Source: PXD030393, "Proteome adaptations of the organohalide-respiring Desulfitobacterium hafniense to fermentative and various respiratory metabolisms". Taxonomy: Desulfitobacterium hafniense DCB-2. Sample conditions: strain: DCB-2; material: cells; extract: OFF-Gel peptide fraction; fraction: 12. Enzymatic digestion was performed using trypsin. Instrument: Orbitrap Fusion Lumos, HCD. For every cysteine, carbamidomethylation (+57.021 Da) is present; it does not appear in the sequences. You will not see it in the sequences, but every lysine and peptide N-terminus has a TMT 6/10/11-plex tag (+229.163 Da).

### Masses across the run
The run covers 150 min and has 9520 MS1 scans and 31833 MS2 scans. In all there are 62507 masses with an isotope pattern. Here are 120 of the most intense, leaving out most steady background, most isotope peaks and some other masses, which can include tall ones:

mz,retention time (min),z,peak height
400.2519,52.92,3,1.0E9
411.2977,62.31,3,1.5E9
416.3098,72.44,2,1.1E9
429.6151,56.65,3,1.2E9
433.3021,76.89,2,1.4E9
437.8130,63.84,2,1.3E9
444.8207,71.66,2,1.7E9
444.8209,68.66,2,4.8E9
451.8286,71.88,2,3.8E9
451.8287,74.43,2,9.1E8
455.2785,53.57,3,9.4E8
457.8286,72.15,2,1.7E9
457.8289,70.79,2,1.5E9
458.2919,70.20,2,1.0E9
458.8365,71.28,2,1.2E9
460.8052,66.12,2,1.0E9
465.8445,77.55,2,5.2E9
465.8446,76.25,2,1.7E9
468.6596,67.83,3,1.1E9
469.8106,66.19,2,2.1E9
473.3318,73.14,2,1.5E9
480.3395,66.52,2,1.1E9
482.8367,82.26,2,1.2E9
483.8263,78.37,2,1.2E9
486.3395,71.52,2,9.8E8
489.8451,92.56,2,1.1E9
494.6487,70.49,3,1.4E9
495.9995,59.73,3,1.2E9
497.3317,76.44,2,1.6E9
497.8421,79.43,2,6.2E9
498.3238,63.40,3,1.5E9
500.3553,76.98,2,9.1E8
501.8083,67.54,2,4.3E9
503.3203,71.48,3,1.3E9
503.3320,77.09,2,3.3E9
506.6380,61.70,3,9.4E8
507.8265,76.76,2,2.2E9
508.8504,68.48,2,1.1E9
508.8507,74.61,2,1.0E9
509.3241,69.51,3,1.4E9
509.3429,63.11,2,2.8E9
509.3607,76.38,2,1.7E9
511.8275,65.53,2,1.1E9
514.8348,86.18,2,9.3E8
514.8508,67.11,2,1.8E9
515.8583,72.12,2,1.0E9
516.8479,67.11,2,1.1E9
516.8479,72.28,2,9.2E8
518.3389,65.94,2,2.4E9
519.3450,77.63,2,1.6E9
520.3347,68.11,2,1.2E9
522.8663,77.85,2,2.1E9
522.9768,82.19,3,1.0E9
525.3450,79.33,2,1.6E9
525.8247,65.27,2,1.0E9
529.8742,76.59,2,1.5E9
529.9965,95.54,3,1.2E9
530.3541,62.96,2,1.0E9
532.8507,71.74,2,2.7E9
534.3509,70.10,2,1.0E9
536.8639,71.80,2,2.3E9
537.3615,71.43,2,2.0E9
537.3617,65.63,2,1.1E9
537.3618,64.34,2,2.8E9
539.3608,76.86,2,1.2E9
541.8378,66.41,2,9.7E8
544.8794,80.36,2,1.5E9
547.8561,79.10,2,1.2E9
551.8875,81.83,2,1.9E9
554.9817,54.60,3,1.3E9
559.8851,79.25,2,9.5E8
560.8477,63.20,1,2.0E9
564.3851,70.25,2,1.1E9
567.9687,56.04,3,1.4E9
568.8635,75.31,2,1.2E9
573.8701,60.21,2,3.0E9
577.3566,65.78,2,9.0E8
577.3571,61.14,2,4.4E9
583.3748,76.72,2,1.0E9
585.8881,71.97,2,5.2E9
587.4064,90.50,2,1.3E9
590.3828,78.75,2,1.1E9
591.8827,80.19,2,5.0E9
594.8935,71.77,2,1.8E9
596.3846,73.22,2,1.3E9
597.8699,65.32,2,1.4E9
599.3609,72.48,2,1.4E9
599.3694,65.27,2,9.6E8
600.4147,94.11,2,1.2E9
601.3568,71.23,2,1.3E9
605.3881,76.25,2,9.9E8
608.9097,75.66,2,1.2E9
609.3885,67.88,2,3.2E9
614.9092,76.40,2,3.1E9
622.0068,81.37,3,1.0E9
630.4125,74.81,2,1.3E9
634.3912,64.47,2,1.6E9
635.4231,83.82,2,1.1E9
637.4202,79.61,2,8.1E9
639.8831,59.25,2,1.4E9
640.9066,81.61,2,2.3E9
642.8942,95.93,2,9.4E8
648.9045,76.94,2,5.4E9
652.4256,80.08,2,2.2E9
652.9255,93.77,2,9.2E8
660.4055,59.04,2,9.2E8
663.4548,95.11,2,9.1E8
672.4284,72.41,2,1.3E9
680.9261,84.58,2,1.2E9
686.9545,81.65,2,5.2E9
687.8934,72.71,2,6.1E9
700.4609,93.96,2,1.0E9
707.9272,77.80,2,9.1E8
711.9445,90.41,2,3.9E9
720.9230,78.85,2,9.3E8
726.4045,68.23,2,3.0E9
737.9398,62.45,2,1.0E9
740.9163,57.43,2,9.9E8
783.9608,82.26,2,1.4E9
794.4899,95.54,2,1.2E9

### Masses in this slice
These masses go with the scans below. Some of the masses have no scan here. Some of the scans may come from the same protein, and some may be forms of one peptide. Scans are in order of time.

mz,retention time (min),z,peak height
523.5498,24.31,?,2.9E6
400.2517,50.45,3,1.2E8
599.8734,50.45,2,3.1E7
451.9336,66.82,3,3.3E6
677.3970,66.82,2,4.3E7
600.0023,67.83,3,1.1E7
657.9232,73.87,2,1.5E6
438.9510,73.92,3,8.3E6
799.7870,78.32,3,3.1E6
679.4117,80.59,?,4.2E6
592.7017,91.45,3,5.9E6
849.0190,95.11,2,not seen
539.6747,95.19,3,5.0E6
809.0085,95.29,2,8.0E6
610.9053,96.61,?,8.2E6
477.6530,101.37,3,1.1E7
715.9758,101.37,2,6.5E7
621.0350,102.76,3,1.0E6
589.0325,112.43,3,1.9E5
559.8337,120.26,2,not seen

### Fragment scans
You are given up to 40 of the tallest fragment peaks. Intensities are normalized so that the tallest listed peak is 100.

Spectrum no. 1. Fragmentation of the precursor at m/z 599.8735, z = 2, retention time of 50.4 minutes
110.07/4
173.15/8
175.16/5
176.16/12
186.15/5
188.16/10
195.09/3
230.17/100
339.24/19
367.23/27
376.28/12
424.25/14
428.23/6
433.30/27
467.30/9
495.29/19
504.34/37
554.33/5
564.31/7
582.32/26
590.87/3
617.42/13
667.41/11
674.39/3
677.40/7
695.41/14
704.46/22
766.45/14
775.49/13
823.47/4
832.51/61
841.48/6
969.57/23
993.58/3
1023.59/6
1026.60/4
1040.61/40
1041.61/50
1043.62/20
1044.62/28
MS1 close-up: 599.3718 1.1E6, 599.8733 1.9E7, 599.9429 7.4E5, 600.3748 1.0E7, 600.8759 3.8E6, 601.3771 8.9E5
Leading candidate: HGASIAGK, very strong
Explained peaks:
m/z 376.28: y1
m/z 433.30: y2
m/z 504.34: y3
m/z 617.42: y4
m/z 704.46: y5
m/z 775.49: y6
m/z 832.51: y7
m/z 367.23: b1
m/z 424.25: b2
m/z 495.29: b3
m/z 582.32: b4
m/z 695.41: b5
m/z 766.45: b6
m/z 823.47: b7
m/z 564.31: b4-H2O
m/z 677.40: b5-H2O
m/z 339.24: a1
m/z 467.30: a3
m/z 554.33: a4
m/z 667.41: a5
m/z 590.87: prec-H2O++
m/z 110.07: imm. H
m/z 230.17: whole tag

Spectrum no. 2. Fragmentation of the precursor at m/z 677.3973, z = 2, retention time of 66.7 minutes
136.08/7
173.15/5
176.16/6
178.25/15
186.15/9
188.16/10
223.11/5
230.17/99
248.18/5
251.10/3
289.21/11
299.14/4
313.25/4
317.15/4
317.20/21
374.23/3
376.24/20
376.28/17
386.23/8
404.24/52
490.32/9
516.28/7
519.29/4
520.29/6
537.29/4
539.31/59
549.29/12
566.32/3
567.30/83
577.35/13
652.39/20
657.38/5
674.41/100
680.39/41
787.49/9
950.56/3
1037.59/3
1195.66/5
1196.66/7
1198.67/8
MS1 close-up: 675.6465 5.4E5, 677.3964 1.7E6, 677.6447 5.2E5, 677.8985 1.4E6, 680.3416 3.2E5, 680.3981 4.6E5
Leading candidate: SSYIPSNK, very strong
Explained peaks:
m/z 376.28: y1
m/z 490.32: y2
m/z 577.35: y3
m/z 674.41: y4
m/z 787.49: y5
m/z 950.56: y6
m/z 1037.59: y7
m/z 317.20: b1
m/z 404.24: b2
m/z 567.30: b3
m/z 680.39: b4
m/z 657.38: y4-NH3
m/z 386.23: b2-H2O
m/z 549.29: b3-H2O
m/z 289.21: a1
m/z 376.24: a2
m/z 539.31: a3
m/z 652.39: a4
m/z 223.11: int SY-CO
m/z 251.10: int SY
m/z 299.14: int PSN
m/z 136.08: imm. Y
m/z 230.17: whole tag

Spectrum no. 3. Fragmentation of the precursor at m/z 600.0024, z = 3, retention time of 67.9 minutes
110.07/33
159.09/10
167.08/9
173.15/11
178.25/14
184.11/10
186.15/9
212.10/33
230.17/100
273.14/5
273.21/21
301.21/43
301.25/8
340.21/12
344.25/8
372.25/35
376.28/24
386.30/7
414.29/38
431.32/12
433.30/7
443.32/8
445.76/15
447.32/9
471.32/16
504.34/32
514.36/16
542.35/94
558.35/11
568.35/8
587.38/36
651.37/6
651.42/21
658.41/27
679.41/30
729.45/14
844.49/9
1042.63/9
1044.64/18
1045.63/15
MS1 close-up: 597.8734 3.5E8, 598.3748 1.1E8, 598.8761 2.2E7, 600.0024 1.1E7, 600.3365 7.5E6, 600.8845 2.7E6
Leading candidate: ALQHPNWAM[Oxidation]GAK, very strong
Explained peaks:
m/z 376.28: y1
m/z 447.32: y2
m/z 504.34: y3
m/z 651.37: y4
m/z 301.21: b1
m/z 414.29: b2
m/z 542.35: b3
m/z 679.41: b4
m/z 340.21: b4++
m/z 445.76: b6++
m/z 587.38: y4-CH4SO
m/z 658.41: y5-CH4SO
m/z 844.49: y6-CH4SO
m/z 273.21: a1
m/z 386.30: a2
m/z 514.36: a3
m/z 651.42: a4
m/z 184.11: int PN-CO
m/z 212.10: int PN
m/z 110.07: imm. H
m/z 159.09: imm. W
m/z 230.17: whole tag

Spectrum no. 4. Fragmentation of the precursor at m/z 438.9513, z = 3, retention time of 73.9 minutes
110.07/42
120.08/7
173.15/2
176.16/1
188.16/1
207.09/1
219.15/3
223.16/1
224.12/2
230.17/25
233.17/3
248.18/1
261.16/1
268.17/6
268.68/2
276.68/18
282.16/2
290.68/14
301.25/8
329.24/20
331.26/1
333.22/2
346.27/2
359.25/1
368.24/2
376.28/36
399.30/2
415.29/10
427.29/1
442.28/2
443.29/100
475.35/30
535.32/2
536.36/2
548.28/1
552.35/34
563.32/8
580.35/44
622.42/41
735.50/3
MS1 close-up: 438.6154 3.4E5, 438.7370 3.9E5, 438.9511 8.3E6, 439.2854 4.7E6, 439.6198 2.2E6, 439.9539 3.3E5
Leading candidate: VNHIFVK, very strong
Explained peaks:
m/z 376.28: y1
m/z 475.35: y2
m/z 622.42: y3
m/z 735.50: y4
m/z 329.24: b1
m/z 443.29: b2
m/z 580.35: b3
m/z 290.68: b3++
m/z 359.25: y1-NH3
m/z 563.32: b3-NH3
m/z 282.16: b3-NH3++
m/z 301.25: a1
m/z 415.29: a2
m/z 552.35: a3
m/z 233.17: int IF-CO
m/z 261.16: int IF
m/z 110.07: imm. H
m/z 120.08: imm. F
m/z 230.17: whole tag

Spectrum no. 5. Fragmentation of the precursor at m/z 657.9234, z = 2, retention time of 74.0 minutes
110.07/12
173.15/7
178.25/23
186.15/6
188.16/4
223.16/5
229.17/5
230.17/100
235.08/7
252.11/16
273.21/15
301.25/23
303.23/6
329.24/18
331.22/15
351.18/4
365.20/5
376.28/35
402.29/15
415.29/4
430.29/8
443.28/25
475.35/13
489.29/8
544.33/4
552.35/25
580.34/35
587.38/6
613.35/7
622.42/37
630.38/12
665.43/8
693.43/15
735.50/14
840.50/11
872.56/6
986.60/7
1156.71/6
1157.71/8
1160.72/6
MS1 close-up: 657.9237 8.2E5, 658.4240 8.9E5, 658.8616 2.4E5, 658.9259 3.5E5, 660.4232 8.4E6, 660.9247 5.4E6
Same neutral mass as scan 4, in a different charge state and at about the same time. The peaks in common include scan 4's b1, b2, b3, y1, y2, y3 and y4.
Leading candidate: VNHIFVK, very strong
Explained peaks:
m/z 376.28: y1
m/z 475.35: y2
m/z 622.42: y3
m/z 735.50: y4
m/z 872.56: y5
m/z 986.60: y6
m/z 329.24: b1
m/z 443.28: b2
m/z 580.34: b3
m/z 693.43: b4
m/z 840.50: b5
m/z 301.25: a1
m/z 415.29: a2
m/z 552.35: a3
m/z 665.43: a4
m/z 252.11: int NH
m/z 365.20: int NHI
m/z 110.07: imm. H
m/z 230.17: whole tag

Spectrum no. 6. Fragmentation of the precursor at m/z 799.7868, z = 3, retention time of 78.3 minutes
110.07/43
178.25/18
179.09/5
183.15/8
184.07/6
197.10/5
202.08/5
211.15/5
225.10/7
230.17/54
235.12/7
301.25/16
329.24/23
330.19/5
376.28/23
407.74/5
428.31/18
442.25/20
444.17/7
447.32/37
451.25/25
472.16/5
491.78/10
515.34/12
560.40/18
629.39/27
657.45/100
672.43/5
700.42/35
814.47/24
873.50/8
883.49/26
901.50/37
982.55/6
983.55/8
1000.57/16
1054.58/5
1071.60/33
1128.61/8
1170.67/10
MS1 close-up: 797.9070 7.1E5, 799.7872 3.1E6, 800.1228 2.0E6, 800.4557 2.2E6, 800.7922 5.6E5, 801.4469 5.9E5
Leading candidate: VVSNANSVAVVSCSHPLAK, very strong
Explained peaks:
m/z 376.28: y1
m/z 447.32: y2
m/z 560.40: y3
m/z 657.45: y4
m/z 1128.61: y8
m/z 329.24: b1
m/z 428.31: b2
m/z 515.34: b3
m/z 629.39: b4
m/z 700.42: b5
m/z 814.47: b6
m/z 901.50: b7
m/z 1000.57: b8
m/z 1071.60: b9
m/z 1170.67: b10
m/z 883.49: b7-H2O
m/z 982.55: b8-H2O
m/z 1054.58: b9-NH3
m/z 301.25: a1
m/z 672.43: a5
m/z 873.50: a7
m/z 183.15: int PL-CO
m/z 184.07: int SN-H2O
m/z 197.10: int SH-CO
m/z 202.08: int SN
m/z 211.15: int PL
m/z 225.10: int SH
m/z 235.12: int HP
m/z 472.16: int SCSH
m/z 110.07: imm. H
m/z 230.17: whole tag

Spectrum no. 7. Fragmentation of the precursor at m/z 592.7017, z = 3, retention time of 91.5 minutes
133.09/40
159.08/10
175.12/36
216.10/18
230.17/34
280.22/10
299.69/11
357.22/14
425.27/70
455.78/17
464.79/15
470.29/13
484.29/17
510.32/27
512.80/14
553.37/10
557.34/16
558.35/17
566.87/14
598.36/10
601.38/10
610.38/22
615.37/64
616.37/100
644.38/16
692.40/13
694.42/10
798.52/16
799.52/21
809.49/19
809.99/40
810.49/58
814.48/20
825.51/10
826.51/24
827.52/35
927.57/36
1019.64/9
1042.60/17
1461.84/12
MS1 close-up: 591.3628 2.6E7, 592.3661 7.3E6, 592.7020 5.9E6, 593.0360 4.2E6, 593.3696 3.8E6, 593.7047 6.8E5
Leading candidate: KFDLGISPATIR, very strong
Explained peaks:
m/z 175.12: y1
m/z 557.34: y5
m/z 644.38: y6
m/z 814.48: y8
m/z 927.57: y9
m/z 1042.60: y10
m/z 425.27: b3++
m/z 1019.64: b5
m/z 510.32: b5++
m/z 566.87: b6++
m/z 610.38: b7++
m/z 694.42: b9++
m/z 512.80: y10-H2O++
m/z 558.35: b6-NH3++
m/z 601.38: b7-H2O++
m/z 230.17: whole tag

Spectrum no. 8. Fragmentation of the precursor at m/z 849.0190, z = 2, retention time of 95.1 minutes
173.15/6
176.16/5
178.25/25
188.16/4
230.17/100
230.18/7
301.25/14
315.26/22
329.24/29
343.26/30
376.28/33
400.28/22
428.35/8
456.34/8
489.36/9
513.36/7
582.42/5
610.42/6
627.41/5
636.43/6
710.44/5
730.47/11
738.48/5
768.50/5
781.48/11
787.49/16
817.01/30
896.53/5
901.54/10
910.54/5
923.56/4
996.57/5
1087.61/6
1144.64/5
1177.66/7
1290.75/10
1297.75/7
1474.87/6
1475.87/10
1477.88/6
Leading candidate: VAPLWNGPGTVK, very strong
Explained peaks:
m/z 376.28: y1
m/z 730.47: y5
m/z 787.49: y6
m/z 901.54: y7
m/z 1087.61: y8
m/z 1297.75: y10
m/z 329.24: b1
m/z 400.28: b2
m/z 610.42: b4
m/z 910.54: b6
m/z 301.25: a1
m/z 582.42: a4
m/z 230.17: whole tag

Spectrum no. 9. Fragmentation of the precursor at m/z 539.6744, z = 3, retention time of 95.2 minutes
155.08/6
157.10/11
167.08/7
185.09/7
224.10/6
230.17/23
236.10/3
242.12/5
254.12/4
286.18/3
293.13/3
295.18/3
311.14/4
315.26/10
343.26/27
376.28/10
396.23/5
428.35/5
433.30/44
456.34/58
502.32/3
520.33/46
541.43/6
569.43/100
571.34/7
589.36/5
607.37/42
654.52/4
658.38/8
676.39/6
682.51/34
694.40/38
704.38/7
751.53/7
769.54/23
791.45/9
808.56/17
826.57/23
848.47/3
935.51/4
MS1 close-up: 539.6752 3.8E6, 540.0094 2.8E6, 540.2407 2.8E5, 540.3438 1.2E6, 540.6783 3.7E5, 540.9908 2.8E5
Leading candidate: IILISGPSSSGK, very strong
Explained peaks:
m/z 376.28: y1
m/z 433.30: y2
m/z 520.33: y3
m/z 607.37: y4
m/z 694.40: y5
m/z 791.45: y6
m/z 396.23: y6++
m/z 848.47: y7
m/z 935.51: y8
m/z 343.26: b1
m/z 456.34: b2
m/z 569.43: b3
m/z 682.51: b4
m/z 769.54: b5
m/z 826.57: b6
m/z 502.32: y3-H2O
m/z 589.36: y4-H2O
m/z 295.18: y4-H2O++
m/z 676.39: y5-H2O
m/z 751.53: b5-H2O
m/z 808.56: b6-H2O
m/z 315.26: a1
m/z 428.35: a2
m/z 541.43: a3
m/z 654.52: a4
m/z 155.08: int GP
m/z 157.10: int PS-CO
m/z 167.08: int PS-H2O
m/z 185.09: int PS
m/z 224.10: int SGP-H2O
m/z 242.12: int SGP
m/z 230.17: whole tag

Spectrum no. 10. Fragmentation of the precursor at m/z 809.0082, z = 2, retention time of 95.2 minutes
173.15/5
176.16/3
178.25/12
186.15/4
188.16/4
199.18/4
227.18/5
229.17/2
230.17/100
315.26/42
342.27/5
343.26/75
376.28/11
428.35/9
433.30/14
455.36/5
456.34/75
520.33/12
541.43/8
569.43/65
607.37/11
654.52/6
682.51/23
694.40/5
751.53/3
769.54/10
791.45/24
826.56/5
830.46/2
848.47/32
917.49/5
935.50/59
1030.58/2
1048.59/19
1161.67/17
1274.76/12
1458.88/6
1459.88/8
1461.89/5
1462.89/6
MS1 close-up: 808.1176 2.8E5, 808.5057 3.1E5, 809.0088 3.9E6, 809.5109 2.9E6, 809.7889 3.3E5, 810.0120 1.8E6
Same neutral mass as scan 9, at another charge and at about the same time. Shared peaks include that scan's y1, y2, y3, y4, y5, y6, y7 and y8.
Leading candidate: IILISGPSSSGK, very strong
Explained peaks:
m/z 376.28: y1
m/z 433.30: y2
m/z 520.33: y3
m/z 607.37: y4
m/z 694.40: y5
m/z 791.45: y6
m/z 848.47: y7
m/z 935.50: y8
m/z 1048.59: y9
m/z 1161.67: y10
m/z 1274.76: y11
m/z 343.26: b1
m/z 456.34: b2
m/z 569.43: b3
m/z 682.51: b4
m/z 769.54: b5
m/z 826.56: b6
m/z 830.46: y7-H2O
m/z 917.49: y8-H2O
m/z 1030.58: y9-H2O
m/z 751.53: b5-H2O
m/z 315.26: a1
m/z 428.35: a2
m/z 541.43: a3
m/z 654.52: a4
m/z 199.18: int IL-CO
m/z 227.18: int IL
m/z 230.17: whole tag

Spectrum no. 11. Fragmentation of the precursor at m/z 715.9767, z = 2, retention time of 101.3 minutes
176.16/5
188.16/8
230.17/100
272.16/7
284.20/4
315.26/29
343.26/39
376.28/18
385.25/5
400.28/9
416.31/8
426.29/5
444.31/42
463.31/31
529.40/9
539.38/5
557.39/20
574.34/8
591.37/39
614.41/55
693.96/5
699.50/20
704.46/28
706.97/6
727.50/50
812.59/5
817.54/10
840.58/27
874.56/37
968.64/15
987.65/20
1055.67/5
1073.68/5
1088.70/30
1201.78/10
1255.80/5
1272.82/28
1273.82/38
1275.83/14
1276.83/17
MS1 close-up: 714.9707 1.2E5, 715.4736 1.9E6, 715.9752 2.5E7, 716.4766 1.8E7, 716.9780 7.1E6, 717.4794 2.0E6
Leading candidate: LTLGLIQSK, very strong
Explained peaks:
m/z 376.28: y1
m/z 463.31: y2
m/z 591.37: y3
m/z 704.46: y4
m/z 817.54: y5
m/z 874.56: y6
m/z 987.65: y7
m/z 1088.70: y8
m/z 343.26: b1
m/z 444.31: b2
m/z 557.39: b3
m/z 614.41: b4
m/z 727.50: b5
m/z 840.58: b6
m/z 968.64: b7
m/z 1055.67: b8
m/z 574.34: y3-NH3
m/z 426.29: b2-H2O
m/z 539.38: b3-H2O
m/z 315.26: a1
m/z 416.31: a2
m/z 529.40: a3
m/z 699.50: a5
m/z 812.59: a6
m/z 706.97: prec-H2O++
m/z 272.16: int TLG
m/z 284.20: int LGL
m/z 385.25: int TLGL
m/z 230.17: whole tag

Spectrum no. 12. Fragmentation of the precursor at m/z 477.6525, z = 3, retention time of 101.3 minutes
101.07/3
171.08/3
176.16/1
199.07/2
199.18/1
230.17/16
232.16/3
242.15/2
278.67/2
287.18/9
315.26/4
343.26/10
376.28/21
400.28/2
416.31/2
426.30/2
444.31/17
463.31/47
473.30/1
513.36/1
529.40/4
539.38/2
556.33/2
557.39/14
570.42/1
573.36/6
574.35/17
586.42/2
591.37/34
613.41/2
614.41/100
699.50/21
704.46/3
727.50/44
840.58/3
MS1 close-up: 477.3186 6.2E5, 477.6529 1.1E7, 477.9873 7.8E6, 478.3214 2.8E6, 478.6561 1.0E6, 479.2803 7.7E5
Same neutral mass as scan 11, in a different charge state and at about the same time. Shared peaks include scan 11's b3, b4, b5, b6, y1, y2, y3 and y4.
Leading candidate: LTLGLIQSK, very strong
Explained peaks:
m/z 376.28: y1
m/z 463.31: y2
m/z 232.16: y2++
m/z 591.37: y3
m/z 704.46: y4
m/z 343.26: b1
m/z 444.31: b2
m/z 557.39: b3
m/z 614.41: b4
m/z 727.50: b5
m/z 840.58: b6
m/z 573.36: y3-H2O
m/z 574.35: y3-NH3
m/z 287.18: y3-H2O++
m/z 426.30: b2-H2O
m/z 539.38: b3-H2O
m/z 315.26: a1
m/z 416.31: a2
m/z 529.40: a3
m/z 586.42: a4
m/z 699.50: a5
m/z 242.15: int IQ
m/z 101.07: imm. Q
m/z 230.17: whole tag

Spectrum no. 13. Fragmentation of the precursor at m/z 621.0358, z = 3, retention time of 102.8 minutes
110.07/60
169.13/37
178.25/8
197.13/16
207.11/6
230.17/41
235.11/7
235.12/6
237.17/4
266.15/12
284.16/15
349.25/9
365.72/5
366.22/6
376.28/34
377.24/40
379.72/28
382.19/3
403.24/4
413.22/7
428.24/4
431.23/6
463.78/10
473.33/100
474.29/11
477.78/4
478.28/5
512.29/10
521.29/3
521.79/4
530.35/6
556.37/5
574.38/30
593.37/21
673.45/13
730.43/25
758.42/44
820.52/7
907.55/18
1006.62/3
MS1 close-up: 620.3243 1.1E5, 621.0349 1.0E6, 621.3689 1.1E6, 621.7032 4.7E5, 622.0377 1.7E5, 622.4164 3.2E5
Leading candidate: FPFHPVSFVTPK, very strong
Explained peaks:
m/z 376.28: y1
m/z 473.33: y2
m/z 237.17: y2++
m/z 574.38: y3
m/z 673.45: y4
m/z 820.52: y5
m/z 907.55: y6
m/z 1006.62: y7
m/z 377.24: b1
m/z 474.29: b2
m/z 758.42: b4
m/z 379.72: b4++
m/z 428.24: b5++
m/z 477.78: b6++
m/z 521.29: b7++
m/z 556.37: y3-H2O
m/z 512.29: b7-H2O++
m/z 349.25: a1
m/z 593.37: a3
m/z 730.43: a4
m/z 169.13: int PV-CO
m/z 197.13: int PV
m/z 207.11: int SF-CO
m/z 235.11: int SF
m/z 235.12: int HP
m/z 266.15: int PVS-H2O
m/z 284.16: int PVS
m/z 382.19: int PFH
m/z 431.23: int PVSF
m/z 110.07: imm. H
m/z 230.17: whole tag
m/z 478.28: b6++ isotope
m/z 521.79: b7++ isotope

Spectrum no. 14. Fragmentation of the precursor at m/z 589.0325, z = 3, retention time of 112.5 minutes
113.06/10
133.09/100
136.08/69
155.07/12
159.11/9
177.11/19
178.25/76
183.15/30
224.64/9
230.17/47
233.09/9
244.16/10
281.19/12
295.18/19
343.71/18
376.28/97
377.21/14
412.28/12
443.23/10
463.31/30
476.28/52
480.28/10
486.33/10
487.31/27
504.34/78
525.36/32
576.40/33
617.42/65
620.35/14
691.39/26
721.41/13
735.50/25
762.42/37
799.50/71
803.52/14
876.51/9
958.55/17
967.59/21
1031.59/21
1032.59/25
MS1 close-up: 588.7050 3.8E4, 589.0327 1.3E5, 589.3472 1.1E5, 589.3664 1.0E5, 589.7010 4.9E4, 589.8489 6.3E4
Leading candidate: M[Oxidation]VLPIYSVLQK, very strong
Explained peaks:
m/z 376.28: y1
m/z 504.34: y2
m/z 617.42: y3
m/z 803.52: y5
m/z 377.21: b1
m/z 476.28: b2
m/z 799.50: b5
m/z 486.33: y2-H2O
m/z 487.31: y2-NH3
m/z 244.16: y2-NH3++
m/z 412.28: b2-CH4SO
m/z 525.36: b3-CH4SO
m/z 735.50: b5-CH4SO
m/z 1031.59: b7-H2O
m/z 136.08: imm. Y
m/z 230.17: whole tag
m/z 1032.59: b7-H2O isotope

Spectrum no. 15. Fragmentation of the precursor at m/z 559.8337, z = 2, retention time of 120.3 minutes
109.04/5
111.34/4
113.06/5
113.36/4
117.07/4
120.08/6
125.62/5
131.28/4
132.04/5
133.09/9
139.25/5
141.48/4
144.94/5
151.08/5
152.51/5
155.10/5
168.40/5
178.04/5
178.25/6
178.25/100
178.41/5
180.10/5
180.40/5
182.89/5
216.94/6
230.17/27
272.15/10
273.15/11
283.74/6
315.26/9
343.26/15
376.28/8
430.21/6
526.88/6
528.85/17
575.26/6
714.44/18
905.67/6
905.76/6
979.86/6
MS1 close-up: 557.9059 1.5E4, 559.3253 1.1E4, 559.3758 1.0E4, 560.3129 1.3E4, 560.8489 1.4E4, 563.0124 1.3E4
Leading candidate: not identified

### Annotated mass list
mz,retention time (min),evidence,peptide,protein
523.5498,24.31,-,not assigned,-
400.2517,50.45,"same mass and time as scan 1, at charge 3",HGASIAGK,rnj
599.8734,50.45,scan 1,HGASIAGK,rnj
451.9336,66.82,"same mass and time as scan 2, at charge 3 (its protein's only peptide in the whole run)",SSYIPSNK,VanW family protein (B8FVP0) (rests on one peptide)
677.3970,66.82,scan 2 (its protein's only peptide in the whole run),SSYIPSNK,VanW family protein (B8FVP0) (rests on one peptide)
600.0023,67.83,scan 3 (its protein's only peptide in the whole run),ALQHPNWAM[Oxidation]GAK,dxr (rests on one peptide)
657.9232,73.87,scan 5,VNHIFVK,Phosphoribulokinase/uridine kinase (B8G016)
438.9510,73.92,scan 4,VNHIFVK,Phosphoribulokinase/uridine kinase (B8G016)
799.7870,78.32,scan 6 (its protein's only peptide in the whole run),VVSNANSVAVVSCSHPLAK,"Transcriptional regulator, LysR family (B8FV40) (rests on one peptide)"
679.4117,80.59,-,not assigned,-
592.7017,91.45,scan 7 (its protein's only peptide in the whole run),KFDLGISPATIR,hrcA (rests on one peptide)
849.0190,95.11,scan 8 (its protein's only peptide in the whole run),VAPLWNGPGTVK,Baseplate J family protein (B8FZ55) (rests on one peptide)
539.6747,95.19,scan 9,IILISGPSSSGK,Phosphoribulokinase/uridine kinase (B8G016)
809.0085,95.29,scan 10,IILISGPSSSGK,Phosphoribulokinase/uridine kinase (B8G016)
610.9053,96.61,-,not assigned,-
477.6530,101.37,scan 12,LTLGLIQSK,rnj
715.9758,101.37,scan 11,LTLGLIQSK,rnj
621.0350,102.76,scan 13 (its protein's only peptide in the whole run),FPFHPVSFVTPK,"Transcriptional regulator, CdaR (B8FUW6) (rests on one peptide)"
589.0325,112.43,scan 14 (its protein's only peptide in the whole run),M[Oxidation]VLPIYSVLQK,Binding-protein-dependent transport systems inner membrane component (B8FV99) (rests on one peptide)
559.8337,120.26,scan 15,not assigned,-

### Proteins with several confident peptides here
- Scans 1, 11 and 12: 2 peptides of Ribonuclease J (rnj, B8FQY7). These scans cover residues 97-105 and 425-432 of its 554 residues.
- Scans 4, 5, 9 and 10: 2 peptides of Phosphoribulokinase/uridine kinase (Dhaf_3054, B8G016). These scans cover residues 87-93 and 201-212 of its 462 residues.